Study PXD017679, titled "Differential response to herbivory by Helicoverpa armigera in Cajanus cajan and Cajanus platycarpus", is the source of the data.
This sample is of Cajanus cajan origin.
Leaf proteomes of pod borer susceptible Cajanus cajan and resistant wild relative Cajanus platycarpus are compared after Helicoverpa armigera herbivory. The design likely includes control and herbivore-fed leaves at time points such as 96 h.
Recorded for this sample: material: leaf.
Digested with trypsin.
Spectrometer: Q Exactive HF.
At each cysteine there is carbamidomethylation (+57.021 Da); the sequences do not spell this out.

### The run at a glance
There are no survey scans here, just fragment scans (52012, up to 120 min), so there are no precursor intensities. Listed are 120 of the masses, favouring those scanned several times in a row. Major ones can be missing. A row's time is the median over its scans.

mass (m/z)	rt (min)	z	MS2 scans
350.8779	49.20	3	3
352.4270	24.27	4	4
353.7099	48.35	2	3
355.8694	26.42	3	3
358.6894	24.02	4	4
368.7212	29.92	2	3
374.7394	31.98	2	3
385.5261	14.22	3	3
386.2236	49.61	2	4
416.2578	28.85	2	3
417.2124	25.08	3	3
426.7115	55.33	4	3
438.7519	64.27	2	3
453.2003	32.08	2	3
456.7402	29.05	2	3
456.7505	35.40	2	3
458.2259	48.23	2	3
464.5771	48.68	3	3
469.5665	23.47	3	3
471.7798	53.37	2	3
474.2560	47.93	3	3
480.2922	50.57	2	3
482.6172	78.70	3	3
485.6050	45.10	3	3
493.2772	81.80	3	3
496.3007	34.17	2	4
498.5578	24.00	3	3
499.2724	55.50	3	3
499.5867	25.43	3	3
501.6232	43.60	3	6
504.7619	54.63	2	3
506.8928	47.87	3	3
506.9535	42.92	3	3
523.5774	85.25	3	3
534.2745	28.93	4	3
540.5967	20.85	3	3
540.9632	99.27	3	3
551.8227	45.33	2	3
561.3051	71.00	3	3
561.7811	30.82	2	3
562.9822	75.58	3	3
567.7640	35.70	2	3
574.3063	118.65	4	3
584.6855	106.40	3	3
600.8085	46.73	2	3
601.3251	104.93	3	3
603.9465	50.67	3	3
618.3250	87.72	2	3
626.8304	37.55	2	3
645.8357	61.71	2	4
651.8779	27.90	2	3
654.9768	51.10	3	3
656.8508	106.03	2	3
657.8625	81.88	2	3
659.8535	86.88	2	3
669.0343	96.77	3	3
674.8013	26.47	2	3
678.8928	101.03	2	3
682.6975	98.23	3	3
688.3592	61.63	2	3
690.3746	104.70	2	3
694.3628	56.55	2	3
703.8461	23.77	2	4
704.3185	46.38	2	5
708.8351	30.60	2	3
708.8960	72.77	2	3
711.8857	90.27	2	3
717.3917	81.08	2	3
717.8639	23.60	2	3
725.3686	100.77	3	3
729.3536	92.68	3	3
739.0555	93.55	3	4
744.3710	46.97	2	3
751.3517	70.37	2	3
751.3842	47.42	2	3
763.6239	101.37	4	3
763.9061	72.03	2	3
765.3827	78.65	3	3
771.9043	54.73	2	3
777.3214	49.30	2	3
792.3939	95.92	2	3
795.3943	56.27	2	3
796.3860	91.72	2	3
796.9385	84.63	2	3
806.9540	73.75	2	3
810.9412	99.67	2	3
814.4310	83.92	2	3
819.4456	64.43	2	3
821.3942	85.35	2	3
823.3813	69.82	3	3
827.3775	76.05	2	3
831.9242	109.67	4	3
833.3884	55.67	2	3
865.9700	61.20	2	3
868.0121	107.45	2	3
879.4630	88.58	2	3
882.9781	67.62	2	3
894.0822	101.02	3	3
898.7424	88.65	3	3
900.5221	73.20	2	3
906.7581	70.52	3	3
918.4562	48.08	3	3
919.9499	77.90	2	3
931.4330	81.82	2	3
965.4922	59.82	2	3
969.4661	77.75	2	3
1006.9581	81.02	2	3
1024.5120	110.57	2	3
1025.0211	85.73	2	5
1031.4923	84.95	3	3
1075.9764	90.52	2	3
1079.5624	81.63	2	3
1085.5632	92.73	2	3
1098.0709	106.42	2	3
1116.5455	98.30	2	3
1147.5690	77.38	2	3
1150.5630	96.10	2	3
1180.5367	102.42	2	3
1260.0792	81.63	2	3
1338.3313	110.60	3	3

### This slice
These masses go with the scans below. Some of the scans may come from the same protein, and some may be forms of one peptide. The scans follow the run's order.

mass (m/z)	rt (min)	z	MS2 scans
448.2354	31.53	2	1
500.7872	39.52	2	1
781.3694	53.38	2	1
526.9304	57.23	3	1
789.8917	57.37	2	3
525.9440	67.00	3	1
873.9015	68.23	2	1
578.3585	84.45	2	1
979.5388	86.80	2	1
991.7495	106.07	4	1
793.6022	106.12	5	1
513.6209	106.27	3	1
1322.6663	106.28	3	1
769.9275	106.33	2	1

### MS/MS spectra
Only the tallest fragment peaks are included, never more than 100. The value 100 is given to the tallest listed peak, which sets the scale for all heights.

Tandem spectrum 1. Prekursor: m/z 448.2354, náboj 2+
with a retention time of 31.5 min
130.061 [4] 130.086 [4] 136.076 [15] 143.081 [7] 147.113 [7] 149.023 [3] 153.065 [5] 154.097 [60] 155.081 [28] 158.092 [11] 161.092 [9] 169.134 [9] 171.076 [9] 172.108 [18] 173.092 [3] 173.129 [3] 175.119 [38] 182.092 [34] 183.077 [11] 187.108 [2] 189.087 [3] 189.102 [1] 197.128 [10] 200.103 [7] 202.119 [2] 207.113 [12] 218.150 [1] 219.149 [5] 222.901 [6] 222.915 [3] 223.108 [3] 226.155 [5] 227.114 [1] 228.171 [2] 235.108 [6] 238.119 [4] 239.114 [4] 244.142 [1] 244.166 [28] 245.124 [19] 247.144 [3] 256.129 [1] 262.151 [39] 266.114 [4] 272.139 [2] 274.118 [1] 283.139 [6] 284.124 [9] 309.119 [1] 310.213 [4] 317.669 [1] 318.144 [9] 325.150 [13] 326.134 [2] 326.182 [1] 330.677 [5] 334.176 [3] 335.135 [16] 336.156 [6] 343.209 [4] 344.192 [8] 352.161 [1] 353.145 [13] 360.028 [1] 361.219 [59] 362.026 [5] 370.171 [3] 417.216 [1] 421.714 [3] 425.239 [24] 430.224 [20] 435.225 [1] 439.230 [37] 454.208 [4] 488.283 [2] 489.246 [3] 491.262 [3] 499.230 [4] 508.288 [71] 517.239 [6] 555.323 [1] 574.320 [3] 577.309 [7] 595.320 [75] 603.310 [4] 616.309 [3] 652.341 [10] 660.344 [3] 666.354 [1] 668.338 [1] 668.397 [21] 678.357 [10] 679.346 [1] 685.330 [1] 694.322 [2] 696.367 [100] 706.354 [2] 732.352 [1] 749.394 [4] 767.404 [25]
Peptide call: QATSFVSR
Conf.: high, 99%
Protein: Uncharacterized protein (KK1_010387, A0A151TVQ5)
Fragment assignments: 155.081 int. AT-H2O, 158.092 y1-NH3, 161.092 int. TS-CO, 171.076 int. TS-H2O, 172.108 a2, 173.092 int. AT, 175.119 y1, 182.092 b2-H2O, 183.077 b2-NH3, 187.108 int. VS, 189.087 int. TS, 200.103 b2, 207.113 int. SF-CO, 219.149 int. FV-CO, 235.108 int. SF, 244.142 y2-H2O, 245.124 y2-NH3, 247.144 int. FV, 262.151 y2, 283.139 b3-H2O, 284.124 b3-NH3, 318.144 int. TSF-H2O, 334.176 int. SFV, 336.156 int. TSF, 343.209 y3-H2O, 344.192 y3-NH3, 361.219 y3, 370.171 b4-H2O, 435.225 int. TSFV, 439.230 precursor-H2O(2+), 491.262 y4-NH3, 508.288 y4, 517.239 b5-H2O, 577.309 y5-H2O, 595.320 y5, 616.309 b6-H2O, 678.357 y6-H2O, 679.346 y6-NH3, 696.367 y6, 749.394 y7-H2O, 767.404 y7

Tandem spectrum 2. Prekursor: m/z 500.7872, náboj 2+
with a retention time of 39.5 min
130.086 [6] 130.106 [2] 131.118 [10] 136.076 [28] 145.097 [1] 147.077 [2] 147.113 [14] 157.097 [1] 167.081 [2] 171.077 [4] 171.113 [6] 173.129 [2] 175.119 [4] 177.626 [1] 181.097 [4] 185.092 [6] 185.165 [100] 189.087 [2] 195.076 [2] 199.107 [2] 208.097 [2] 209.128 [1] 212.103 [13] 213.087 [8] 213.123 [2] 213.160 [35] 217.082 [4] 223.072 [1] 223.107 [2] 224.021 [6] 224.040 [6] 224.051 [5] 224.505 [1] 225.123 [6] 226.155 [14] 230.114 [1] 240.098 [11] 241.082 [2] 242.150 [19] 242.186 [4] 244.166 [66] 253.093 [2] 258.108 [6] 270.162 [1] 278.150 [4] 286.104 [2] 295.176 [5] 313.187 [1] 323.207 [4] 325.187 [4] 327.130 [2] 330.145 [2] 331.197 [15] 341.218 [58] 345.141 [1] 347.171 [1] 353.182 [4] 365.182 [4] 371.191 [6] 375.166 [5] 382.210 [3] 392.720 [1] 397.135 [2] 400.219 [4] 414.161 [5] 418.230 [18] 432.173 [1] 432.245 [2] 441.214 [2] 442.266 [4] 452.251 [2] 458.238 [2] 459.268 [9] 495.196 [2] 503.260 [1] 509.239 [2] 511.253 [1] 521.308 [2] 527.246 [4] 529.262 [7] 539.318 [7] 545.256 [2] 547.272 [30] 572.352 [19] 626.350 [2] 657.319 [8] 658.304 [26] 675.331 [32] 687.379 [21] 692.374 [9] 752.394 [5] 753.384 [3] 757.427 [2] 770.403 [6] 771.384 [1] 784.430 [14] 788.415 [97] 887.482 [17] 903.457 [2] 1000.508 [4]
Peptide call: LVLQESSPK
Conf.: high, 99%
Protein: Uncharacterized protein (KK1_010387, A0A151TVQ5)
Fragment assignments: 130.086 y1-NH3, 147.113 y1, 157.097 int. SP-CO, 167.081 int. SP-H2O, 185.092 int. SP, 185.165 a2, 189.087 int. ES-CO, 213.160 b2, 217.082 int. ES, 226.155 y2-H2O, 230.114 int. QE-CO, 240.098 int. QE-H2O, 242.150 int. LQ, 244.166 y2, 258.108 int. QE, 313.187 y3-H2O, 327.130 int. QES-H2O, 331.197 y3, 341.218 int. VLQ, 345.141 int. QES, 353.182 int. LQE-H2O, 371.191 int. LQE, 400.219 y4-H2O, 418.230 y4, 432.173 int. QESS, 529.262 y5-H2O, 547.272 y5, 657.319 y6-H2O, 658.304 y6-NH3, 675.331 y6, 770.403 y7-H2O, 771.384 y7-NH3, 788.415 y7, 887.482 y8

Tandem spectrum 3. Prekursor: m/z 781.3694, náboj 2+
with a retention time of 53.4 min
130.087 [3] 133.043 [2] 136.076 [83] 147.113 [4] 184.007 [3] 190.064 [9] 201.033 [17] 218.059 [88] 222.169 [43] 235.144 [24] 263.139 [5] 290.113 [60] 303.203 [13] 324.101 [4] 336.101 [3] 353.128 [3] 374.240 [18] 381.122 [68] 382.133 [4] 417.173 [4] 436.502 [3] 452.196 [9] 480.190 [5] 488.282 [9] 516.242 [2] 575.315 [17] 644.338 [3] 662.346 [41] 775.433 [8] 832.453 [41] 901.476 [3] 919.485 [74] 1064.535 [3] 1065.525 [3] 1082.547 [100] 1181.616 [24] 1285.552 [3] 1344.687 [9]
Peptide call: GCYVYSGISSNAGVK
Conf.: high, 99%
Protein: Uncharacterized protein (KK1_010387, A0A151TVQ5)
Fragment assignments: 130.087 y1-NH3, 133.043 immonium C(cam), 136.076 immonium Y, 147.113 y1, 190.064 a2, 218.059 b2, 235.144 int. YV-CO, 263.139 int. YV, 303.203 y3, 324.101 int. CY, 353.128 a3, 374.240 y4, 381.122 b3, 452.196 a4, 480.190 b4, 488.282 y5, 575.315 y6, 644.338 y7-H2O, 662.346 y7, 775.433 y8, 832.453 y9, 901.476 y10-H2O, 919.485 y10, 1064.535 y11-H2O, 1065.525 y11-NH3, 1082.547 y11, 1181.616 y12, 1344.687 y13

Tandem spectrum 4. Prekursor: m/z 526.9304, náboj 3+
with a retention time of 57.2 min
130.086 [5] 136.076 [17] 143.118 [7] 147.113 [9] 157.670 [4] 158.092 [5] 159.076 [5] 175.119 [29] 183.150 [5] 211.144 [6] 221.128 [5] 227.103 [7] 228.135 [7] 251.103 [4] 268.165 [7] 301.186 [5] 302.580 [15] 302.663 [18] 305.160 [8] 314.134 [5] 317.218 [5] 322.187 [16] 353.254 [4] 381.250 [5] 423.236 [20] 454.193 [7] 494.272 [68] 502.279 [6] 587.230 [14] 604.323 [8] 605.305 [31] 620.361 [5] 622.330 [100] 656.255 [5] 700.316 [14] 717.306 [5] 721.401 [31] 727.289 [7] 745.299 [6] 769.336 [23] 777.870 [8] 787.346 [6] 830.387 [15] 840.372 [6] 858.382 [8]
Peptide call: LPESGTDSAVQATFR
Conf.: high, 99%
Protein: Uncharacterized protein (KK1_010387, A0A151TVQ5)
Fragment assignments: 158.092 y1-NH3, 159.076 int. GT, 175.119 y1, 183.150 a2, 211.144 b2, 227.103 int. PE, 228.135 int. VQ, 302.663 y5-H2O(2+), 305.160 y2-NH3, 314.134 int. PES, 322.187 y2, 423.236 y3, 494.272 y4, 587.230 int. PESGTD, 604.323 y5-H2O, 605.305 y5-NH3, 622.330 y5, 700.316 b7, 721.401 y6, 769.336 b8-H2O, 787.346 b8, 830.387 a9, 840.372 b9-H2O, 858.382 b9

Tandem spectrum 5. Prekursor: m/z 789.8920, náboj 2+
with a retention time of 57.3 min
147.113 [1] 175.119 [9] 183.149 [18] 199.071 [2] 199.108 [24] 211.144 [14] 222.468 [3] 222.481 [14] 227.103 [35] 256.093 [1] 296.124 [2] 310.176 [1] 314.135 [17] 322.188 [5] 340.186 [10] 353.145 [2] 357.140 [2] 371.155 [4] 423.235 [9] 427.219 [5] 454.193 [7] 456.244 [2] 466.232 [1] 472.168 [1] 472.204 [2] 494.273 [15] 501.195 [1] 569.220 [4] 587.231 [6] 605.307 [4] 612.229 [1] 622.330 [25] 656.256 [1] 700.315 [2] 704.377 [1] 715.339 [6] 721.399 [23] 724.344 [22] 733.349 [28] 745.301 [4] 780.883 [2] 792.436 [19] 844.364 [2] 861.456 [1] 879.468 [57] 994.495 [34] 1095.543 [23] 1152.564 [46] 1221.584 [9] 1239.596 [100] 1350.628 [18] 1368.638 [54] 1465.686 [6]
Same neutral mass as scan 4, at another charge and at about the same time. Shared peaks include that scan's b2, b7, y1, y2, y3, y4, y5 and y6.
Peptide call: LPESGTDSAVQATFR
Conf.: high, 99%
Protein: Uncharacterized protein (KK1_010387, A0A151TVQ5)
Fragment assignments: 175.119 y1, 183.149 a2, 199.108 int. PE-CO, 211.144 b2, 227.103 int. PE, 296.124 int. PES-H2O, 314.135 int. PES, 322.188 y2, 340.186 b3, 371.155 int. PESG, 423.235 y3, 427.219 b4, 466.232 b5-H2O, 472.204 int. PESGT, 494.273 y4, 587.231 int. PESGTD, 605.307 y5-NH3, 622.330 y5, 700.315 b7, 704.377 y6-NH3, 721.399 y6, 724.344 y14-H2O(2+), 733.349 y14(2+), 780.883 precursor-H2O(2+), 792.436 y7, 861.456 y8-H2O, 879.468 y8, 994.495 y9, 1095.543 y10, 1152.564 y11, 1221.584 y12-H2O, 1239.596 y12, 1350.628 y13-H2O, 1368.638 y13, 1465.686 y14

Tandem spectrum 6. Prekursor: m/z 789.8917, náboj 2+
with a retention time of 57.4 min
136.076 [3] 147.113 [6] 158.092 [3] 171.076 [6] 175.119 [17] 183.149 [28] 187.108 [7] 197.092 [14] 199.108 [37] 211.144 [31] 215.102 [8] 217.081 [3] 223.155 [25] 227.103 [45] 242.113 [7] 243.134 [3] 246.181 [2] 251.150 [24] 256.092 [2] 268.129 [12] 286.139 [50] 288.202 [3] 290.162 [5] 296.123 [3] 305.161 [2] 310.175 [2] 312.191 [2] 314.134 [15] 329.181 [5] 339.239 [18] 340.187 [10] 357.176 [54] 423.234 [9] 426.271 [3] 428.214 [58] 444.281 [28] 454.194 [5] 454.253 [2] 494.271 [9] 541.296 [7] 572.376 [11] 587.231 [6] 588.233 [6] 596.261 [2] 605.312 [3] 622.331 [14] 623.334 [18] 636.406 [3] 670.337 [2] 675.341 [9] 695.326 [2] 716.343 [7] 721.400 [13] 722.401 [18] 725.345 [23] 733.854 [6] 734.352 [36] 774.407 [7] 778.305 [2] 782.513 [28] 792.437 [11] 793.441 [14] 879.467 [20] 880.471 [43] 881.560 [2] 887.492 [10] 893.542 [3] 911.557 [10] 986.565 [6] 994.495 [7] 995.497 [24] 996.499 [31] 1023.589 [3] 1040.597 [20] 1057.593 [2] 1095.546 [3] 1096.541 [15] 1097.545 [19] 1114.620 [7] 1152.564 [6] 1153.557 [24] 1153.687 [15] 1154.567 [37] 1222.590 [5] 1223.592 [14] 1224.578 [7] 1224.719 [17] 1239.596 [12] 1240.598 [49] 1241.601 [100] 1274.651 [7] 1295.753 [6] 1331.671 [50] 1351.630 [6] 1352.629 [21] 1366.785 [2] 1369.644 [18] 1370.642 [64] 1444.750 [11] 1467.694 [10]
The same neutral mass as scan 4, in a different charge state and at about the same time. Recurring here: that scan's b2, y1, y3, y4, y5 and y6.
Peptide call: LPESGTDSAVQATFR
Conf.: fairly high, 90%
Protein: Uncharacterized protein (KK1_010387, A0A151TVQ5)
Fragment assignments: 158.092 y1-NH3, 175.119 y1, 183.149 a2, 211.144 b2, 305.161 y2-NH3, 312.191 a3, 340.187 b3, 423.234 y3, 494.271 y4, 622.331 y5, 721.400 y6, 792.437 y7, 879.467 y8, 994.495 y9, 1095.546 y10, 1152.564 y11, 1239.596 y12

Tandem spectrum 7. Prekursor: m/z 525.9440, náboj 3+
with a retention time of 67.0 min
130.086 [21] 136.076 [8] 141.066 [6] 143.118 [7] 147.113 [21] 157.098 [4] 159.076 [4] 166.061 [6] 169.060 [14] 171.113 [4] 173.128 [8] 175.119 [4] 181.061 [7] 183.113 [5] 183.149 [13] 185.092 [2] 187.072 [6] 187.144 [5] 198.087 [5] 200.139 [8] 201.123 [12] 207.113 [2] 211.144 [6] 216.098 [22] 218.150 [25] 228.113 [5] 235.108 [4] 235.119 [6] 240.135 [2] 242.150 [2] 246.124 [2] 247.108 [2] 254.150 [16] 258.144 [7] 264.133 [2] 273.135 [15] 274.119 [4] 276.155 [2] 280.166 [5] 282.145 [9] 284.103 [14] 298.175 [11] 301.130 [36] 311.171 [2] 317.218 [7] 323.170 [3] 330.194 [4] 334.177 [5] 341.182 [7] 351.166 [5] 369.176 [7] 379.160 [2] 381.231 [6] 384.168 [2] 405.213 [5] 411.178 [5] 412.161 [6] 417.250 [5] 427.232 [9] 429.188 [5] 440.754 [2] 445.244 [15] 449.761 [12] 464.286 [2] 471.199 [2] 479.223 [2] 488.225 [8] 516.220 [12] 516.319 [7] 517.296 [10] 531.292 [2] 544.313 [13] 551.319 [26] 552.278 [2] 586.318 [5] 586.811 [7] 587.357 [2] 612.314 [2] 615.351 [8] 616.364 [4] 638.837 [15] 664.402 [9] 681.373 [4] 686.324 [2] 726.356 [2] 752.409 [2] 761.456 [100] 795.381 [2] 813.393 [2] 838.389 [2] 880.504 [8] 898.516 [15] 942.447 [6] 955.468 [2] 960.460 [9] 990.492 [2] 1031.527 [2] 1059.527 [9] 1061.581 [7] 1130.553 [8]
Peptide call: EGLSQYHPISFVAK
Conf.: high, 99%
Protein: Uncharacterized protein (KK1_010387, A0A151TVQ5)
Fragment assignments: 130.086 y1-NH3, 136.076 immonium Y, 143.118 int. GL-CO, 147.113 y1, 159.076 a2, 169.060 b2-H2O, 171.113 int. GL, 183.149 int. PI-CO, 187.072 b2, 198.087 int. SQ-H2O, 200.139 y2-H2O, 201.123 y2-NH3, 207.113 int. SF-CO, 211.144 int. PI, 216.098 int. SQ, 218.150 y2, 235.108 int. SF, 235.119 int. HP, 240.135 int. GLS-H2O, 258.144 int. GLS, 273.135 int. YH-CO, 280.166 int. PIS-H2O, 282.145 b3-H2O, 298.175 int. PIS, 301.130 int. YH, 317.218 y3, 334.177 int. SFV, 369.176 b4-H2O, 379.160 int. SQY, 381.231 y7(2+), 405.213 int. SFVA, 429.188 int. QYH, 440.754 y8-H2O(2+), 445.244 int. PISF, 449.761 y8(2+), 464.286 y4, 516.220 int. SQYH, 531.292 y9(2+), 544.313 int. PISFV, 551.319 y5, 586.318 y10-H2O(2+), 586.811 y10-NH3(2+), 615.351 int. PISFVA, 638.837 y11(2+), 664.402 y6, 761.456 y7, 880.504 y8-H2O, 898.516 y8, 1061.581 y9

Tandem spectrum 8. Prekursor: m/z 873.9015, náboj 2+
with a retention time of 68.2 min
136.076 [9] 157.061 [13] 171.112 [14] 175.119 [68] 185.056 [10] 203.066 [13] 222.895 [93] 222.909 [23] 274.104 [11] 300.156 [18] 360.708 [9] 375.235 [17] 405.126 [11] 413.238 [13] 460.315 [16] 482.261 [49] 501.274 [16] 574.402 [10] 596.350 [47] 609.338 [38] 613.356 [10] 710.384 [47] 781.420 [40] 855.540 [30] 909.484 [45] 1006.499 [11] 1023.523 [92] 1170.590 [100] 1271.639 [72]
Peptide call: SDSDATFNQATSFVSR(+14.02)
Conf.: medium, 70%
Protein: Uncharacterized protein (KK1_010387, A0A151TVQ5), if the peptide is right
Fragment assignments: 185.056 b2-H2O, 203.066 b2, 274.104 int. SDA, 375.235 y3, 405.126 b4, 609.338 y5, 710.384 y6, 781.420 y7, 909.484 y8, 1006.499 y9-NH3, 1023.523 y9, 1170.590 y10, 1271.639 y11

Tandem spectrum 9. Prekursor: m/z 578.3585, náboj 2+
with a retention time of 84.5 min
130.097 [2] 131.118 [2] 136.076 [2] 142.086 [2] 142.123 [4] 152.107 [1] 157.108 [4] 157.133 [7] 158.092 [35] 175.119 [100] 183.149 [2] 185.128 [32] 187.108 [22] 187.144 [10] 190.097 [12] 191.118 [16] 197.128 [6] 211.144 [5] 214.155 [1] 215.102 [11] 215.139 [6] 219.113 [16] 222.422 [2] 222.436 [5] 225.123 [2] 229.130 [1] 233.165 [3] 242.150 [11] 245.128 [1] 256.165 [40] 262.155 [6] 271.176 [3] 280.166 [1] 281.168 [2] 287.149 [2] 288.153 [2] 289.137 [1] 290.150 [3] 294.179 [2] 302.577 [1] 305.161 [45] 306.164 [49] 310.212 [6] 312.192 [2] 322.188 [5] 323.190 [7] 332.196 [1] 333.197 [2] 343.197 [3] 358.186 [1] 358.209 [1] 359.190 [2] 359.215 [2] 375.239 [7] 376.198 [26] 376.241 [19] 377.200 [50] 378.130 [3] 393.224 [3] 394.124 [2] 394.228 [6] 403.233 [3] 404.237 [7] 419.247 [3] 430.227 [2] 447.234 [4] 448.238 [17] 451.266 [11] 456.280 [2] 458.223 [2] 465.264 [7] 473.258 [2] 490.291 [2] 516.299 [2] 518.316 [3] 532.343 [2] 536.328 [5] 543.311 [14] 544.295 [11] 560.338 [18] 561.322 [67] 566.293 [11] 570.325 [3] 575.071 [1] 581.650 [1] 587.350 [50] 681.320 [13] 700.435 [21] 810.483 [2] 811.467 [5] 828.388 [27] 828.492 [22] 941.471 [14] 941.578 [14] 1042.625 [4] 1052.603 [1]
Peptide call: LTLQLPLTTR
Conf.: high, 99%
Protein: Uncharacterized protein (KK1_010387, A0A151TVQ5)
Fragment assignments: 157.108 y1-H2O, 158.092 y1-NH3, 175.119 y1, 187.144 a2, 197.128 b2-H2O, 215.139 b2, 294.179 y5(2+), 310.212 b3-H2O, 312.192 int. PLT, 343.197 int. TLQ, 456.280 b4, 570.325 y5-NH3, 587.350 y5, 700.435 y6, 810.483 y7-H2O, 811.467 y7-NH3, 828.492 y7, 941.578 y8, 1042.625 y9
Probably mixed in: DVIFDDYLR [z=2] - 215.102 b2, 451.266 y3, 566.293 y4, 681.320 y5, 828.388 y6, 941.471 y7

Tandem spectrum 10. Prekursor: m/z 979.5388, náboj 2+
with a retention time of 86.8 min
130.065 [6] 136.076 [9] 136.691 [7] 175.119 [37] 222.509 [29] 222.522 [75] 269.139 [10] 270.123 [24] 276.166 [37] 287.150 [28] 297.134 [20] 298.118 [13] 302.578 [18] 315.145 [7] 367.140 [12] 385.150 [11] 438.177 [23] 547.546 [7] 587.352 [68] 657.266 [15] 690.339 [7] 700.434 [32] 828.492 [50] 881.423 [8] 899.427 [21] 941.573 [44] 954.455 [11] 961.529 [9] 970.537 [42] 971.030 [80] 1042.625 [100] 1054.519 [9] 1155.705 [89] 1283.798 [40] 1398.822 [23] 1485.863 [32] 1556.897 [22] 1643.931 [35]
Relative to scan 9, this peptide measures about 802.36 Da heavier. Shared peaks include scan 9's y1, y5, y6, y7, y8 and y9.
Peptide call: QWSASDKLTLQLPLTTR
Conf.: high, 99%
Protein: Uncharacterized protein (KK1_010387, A0A151TVQ5)
Fragment assignments: 175.119 y1, 276.166 y2, 287.150 a2, 297.134 b2-H2O, 298.118 b2-NH3, 315.145 b2, 385.150 b3-NH3, 587.352 y5, 657.266 b6-H2O, 700.434 y6, 828.492 y7, 899.427 b8-NH3, 941.573 y8, 970.537 precursor-H2O(2+), 971.030 precursor-NH3(2+), 1042.625 y9, 1155.705 y10, 1283.798 y11, 1398.822 y12, 1485.863 y13, 1556.897 y14, 1643.931 y15

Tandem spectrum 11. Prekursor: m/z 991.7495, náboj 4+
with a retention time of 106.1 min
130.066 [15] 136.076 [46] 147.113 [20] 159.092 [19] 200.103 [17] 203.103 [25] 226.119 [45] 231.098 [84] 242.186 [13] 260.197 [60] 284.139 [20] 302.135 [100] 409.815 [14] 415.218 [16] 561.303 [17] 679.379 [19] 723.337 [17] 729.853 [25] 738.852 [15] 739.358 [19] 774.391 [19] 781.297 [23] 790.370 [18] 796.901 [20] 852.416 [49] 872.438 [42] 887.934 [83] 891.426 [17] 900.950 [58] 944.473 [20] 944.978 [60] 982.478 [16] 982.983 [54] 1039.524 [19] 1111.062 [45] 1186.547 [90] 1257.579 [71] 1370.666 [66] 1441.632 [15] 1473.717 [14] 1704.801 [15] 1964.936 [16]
Peptide call: TEAIKDDRPEYASVQAILYGPYLLAGHTTGGDWDLK
Conf.: high, 99%
Protein: Uncharacterized protein (KK1_010387, A0A151TVQ5)
Fragment assignments: 136.076 immonium Y, 147.113 y1, 159.092 immonium W, 200.103 int. QA, 203.103 a2, 231.098 b2, 242.186 y2-H2O, 260.197 y2, 302.135 b3, 415.218 b4, 561.303 y4, 729.853 b13-H2O(2+), 738.852 b13(2+), 739.358 b13(2+) 13C, 790.370 y7, 852.416 b15(2+), 872.438 y16(2+), 887.934 b16(2+), 891.426 y8, 900.950 y17(2+), 944.473 b17(2+), 982.478 y18(2+), 1111.062 b20(2+), 1186.547 y11, 1257.579 y12, 1370.666 y13

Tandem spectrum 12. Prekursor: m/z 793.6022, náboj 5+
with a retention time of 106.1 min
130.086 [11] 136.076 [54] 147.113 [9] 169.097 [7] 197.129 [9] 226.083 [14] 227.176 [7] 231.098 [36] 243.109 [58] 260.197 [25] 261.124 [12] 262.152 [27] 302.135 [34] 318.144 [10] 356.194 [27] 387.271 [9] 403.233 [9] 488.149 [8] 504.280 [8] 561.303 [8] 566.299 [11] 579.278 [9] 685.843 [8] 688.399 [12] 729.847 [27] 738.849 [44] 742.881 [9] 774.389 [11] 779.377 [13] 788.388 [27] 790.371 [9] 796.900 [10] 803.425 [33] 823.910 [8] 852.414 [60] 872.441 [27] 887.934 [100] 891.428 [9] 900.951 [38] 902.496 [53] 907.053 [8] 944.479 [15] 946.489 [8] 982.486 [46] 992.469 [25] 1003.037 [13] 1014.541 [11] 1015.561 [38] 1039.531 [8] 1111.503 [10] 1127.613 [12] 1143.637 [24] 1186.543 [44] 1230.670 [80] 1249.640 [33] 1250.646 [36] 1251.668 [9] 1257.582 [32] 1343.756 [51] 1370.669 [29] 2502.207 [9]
The same neutral mass as scan 11, at another charge and at about the same time. Shared peaks include scan 11's y7, y8, y11, y12, y13, y16(2+), y17(2+) and y18(2+).
Peptide call: TEAIKDDRPEYASVQAILYGPYLLAGHTTGGDWDLK
Conf.: high, 99%
Protein: Uncharacterized protein (KK1_010387, A0A151TVQ5)
Fragment assignments: 130.086 y1-NH3, 136.076 immonium Y, 147.113 y1, 227.176 int. IL, 231.098 b2, 260.197 y2, 261.124 int. PY, 302.135 b3, 318.144 int. YGP, 561.303 y4, 685.843 y13(2+), 729.847 b13-H2O(2+), 738.849 b13(2+), 779.377 b14-H2O(2+), 788.388 b14(2+), 790.371 y7, 823.910 y15(2+), 852.414 b15(2+), 872.441 y16(2+), 887.934 b16(2+), 891.428 y8, 900.951 y17(2+), 944.479 b17(2+), 982.486 y18(2+), 992.469 y9, 1111.503 y10-H2O, 1186.543 y11, 1257.582 y12, 1370.669 y13

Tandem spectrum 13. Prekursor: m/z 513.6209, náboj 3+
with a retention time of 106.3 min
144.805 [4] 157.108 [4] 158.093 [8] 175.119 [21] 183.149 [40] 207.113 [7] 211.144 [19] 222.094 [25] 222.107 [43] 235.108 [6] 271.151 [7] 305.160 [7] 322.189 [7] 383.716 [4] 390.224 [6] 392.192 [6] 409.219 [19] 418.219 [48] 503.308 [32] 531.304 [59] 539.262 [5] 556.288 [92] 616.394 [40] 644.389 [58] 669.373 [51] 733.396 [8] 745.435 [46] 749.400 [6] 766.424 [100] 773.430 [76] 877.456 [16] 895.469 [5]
Peptide call: RNFLLEPLFSFR
Conf.: high, 99%
Protein: Uncharacterized protein (KK1_010387, A0A151TVQ5)
Fragment assignments: 157.108 y1-H2O, 158.093 y1-NH3, 175.119 y1, 183.149 int. PL-CO, 207.113 int. FS-CO, 211.144 int. PL, 235.108 int. FS, 271.151 b2, 305.160 y2-NH3, 322.189 y2, 383.716 y6(2+), 390.224 a3, 392.192 y3-NH3, 409.219 y3, 418.219 b3, 503.308 a4, 531.304 b4, 539.262 y4-NH3, 556.288 y4, 616.394 a5, 644.389 b5, 669.373 y5, 745.435 a6, 749.400 y6-NH3, 766.424 y6, 773.430 b6, 877.456 y7-H2O, 895.469 y7

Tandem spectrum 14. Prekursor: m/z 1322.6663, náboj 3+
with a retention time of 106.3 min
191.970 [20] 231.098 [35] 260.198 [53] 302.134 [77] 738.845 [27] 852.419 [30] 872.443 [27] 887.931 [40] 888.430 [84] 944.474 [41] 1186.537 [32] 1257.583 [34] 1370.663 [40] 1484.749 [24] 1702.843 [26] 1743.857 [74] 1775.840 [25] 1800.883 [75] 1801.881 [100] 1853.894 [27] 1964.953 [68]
Peptide call: TEAIKDDRPEYASVQAILYGPYLLAGHTTGGDWDLK selected as M+2
Conf.: fairly high, 90%
Protein: Uncharacterized protein (KK1_010387, A0A151TVQ5)
Fragment assignments: 231.098 b2, 260.198 y2, 302.134 b3, 738.845 b13(2+), 852.419 b15(2+), 872.443 y16(2+), 887.931 b16(2+), 888.430 b16(2+) 13C, 944.474 b17(2+), 1186.537 y11, 1257.583 y12, 1370.663 y13, 1702.843 y31-NH3(2+), 1743.857 y16, 1800.883 y17, 1801.881 y17 13C

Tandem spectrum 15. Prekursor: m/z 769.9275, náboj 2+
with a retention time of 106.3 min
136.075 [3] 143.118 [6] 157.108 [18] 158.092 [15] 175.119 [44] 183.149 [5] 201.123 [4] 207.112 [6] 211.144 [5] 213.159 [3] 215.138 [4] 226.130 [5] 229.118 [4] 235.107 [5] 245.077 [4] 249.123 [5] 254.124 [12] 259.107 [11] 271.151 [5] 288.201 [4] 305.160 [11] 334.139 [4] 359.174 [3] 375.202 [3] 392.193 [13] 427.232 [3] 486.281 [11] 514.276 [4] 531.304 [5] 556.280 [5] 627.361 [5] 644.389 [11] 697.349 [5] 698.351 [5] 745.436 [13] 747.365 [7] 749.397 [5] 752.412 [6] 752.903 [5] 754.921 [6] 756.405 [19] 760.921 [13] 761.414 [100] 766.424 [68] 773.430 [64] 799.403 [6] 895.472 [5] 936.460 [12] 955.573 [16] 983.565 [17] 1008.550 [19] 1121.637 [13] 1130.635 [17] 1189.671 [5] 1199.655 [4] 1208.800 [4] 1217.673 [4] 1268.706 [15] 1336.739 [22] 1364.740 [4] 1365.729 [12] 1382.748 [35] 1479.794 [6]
Same neutral mass as scan 13, at another charge and at about the same time. Shared peaks include that scan's b2, b4, b5, b6, y1, y6 and y7.
Peptide call: RNFLLEPLFSFR
Conf.: high, 99%
Protein: Uncharacterized protein (KK1_010387, A0A151TVQ5)
Fragment assignments: 157.108 y1-H2O, 158.092 y1-NH3, 175.119 y1, 183.149 int. PL-CO, 207.112 int. FS-CO, 211.144 int. PL, 235.107 int. FS, 254.124 b2-NH3, 271.151 b2, 305.160 y2-NH3, 375.202 y6-NH3(2+), 392.193 y3-NH3, 427.232 b7-NH3(2+), 514.276 b4-NH3, 531.304 b4, 627.361 b5-NH3, 644.389 b5, 745.436 a6, 749.397 y6-NH3, 756.405 b6-NH3, 760.921 precursor-H2O(2+), 761.414 precursor-NH3(2+), 766.424 y6, 773.430 b6, 895.472 y7, 955.573 a8, 983.565 b8, 1008.550 y8, 1121.637 y9, 1130.635 b9, 1189.671 a10, 1199.655 b10-H2O, 1217.673 b10, 1268.706 y10, 1336.739 a11, 1364.740 b11, 1365.729 y11-NH3, 1382.748 y11

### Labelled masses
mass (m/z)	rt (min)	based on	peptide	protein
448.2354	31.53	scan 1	QATSFVSR	Uncharacterized protein (A0A151TVQ5)
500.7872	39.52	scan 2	LVLQESSPK	Uncharacterized protein (A0A151TVQ5)
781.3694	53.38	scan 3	GCYVYSGISSNAGVK	Uncharacterized protein (A0A151TVQ5)
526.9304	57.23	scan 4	LPESGTDSAVQATFR	Uncharacterized protein (A0A151TVQ5)
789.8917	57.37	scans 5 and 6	LPESGTDSAVQATFR	Uncharacterized protein (A0A151TVQ5)
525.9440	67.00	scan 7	EGLSQYHPISFVAK	Uncharacterized protein (A0A151TVQ5)
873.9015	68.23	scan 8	SDSDATFNQATSFVSR(+14.02) (uncertain)	Uncharacterized protein (A0A151TVQ5), if the peptide is right
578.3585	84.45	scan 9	LTLQLPLTTR	Uncharacterized protein (A0A151TVQ5)
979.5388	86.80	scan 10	QWSASDKLTLQLPLTTR	Uncharacterized protein (A0A151TVQ5)
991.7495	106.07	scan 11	TEAIKDDRPEYASVQAILYGPYLLAGHTTGGDWDLK	Uncharacterized protein (A0A151TVQ5)
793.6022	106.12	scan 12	TEAIKDDRPEYASVQAILYGPYLLAGHTTGGDWDLK	Uncharacterized protein (A0A151TVQ5)
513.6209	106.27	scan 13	RNFLLEPLFSFR	Uncharacterized protein (A0A151TVQ5)
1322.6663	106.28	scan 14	TEAIKDDRPEYASVQAILYGPYLLAGHTTGGDWDLK selected as M+2	Uncharacterized protein (A0A151TVQ5)
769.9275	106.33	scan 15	RNFLLEPLFSFR	Uncharacterized protein (A0A151TVQ5)

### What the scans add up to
- Scans 1, 2, 3, 4, 5, 6, 7, 9, 10, 11, 12, 13, 14 and 15: 9 peptides of Uncharacterized protein (KK1_010387, A0A151TVQ5). These scans cover residues 579-631, 677-700, 769-783, 796-817 and 821-832 of its 844 residues. Scan 8 may belong here too.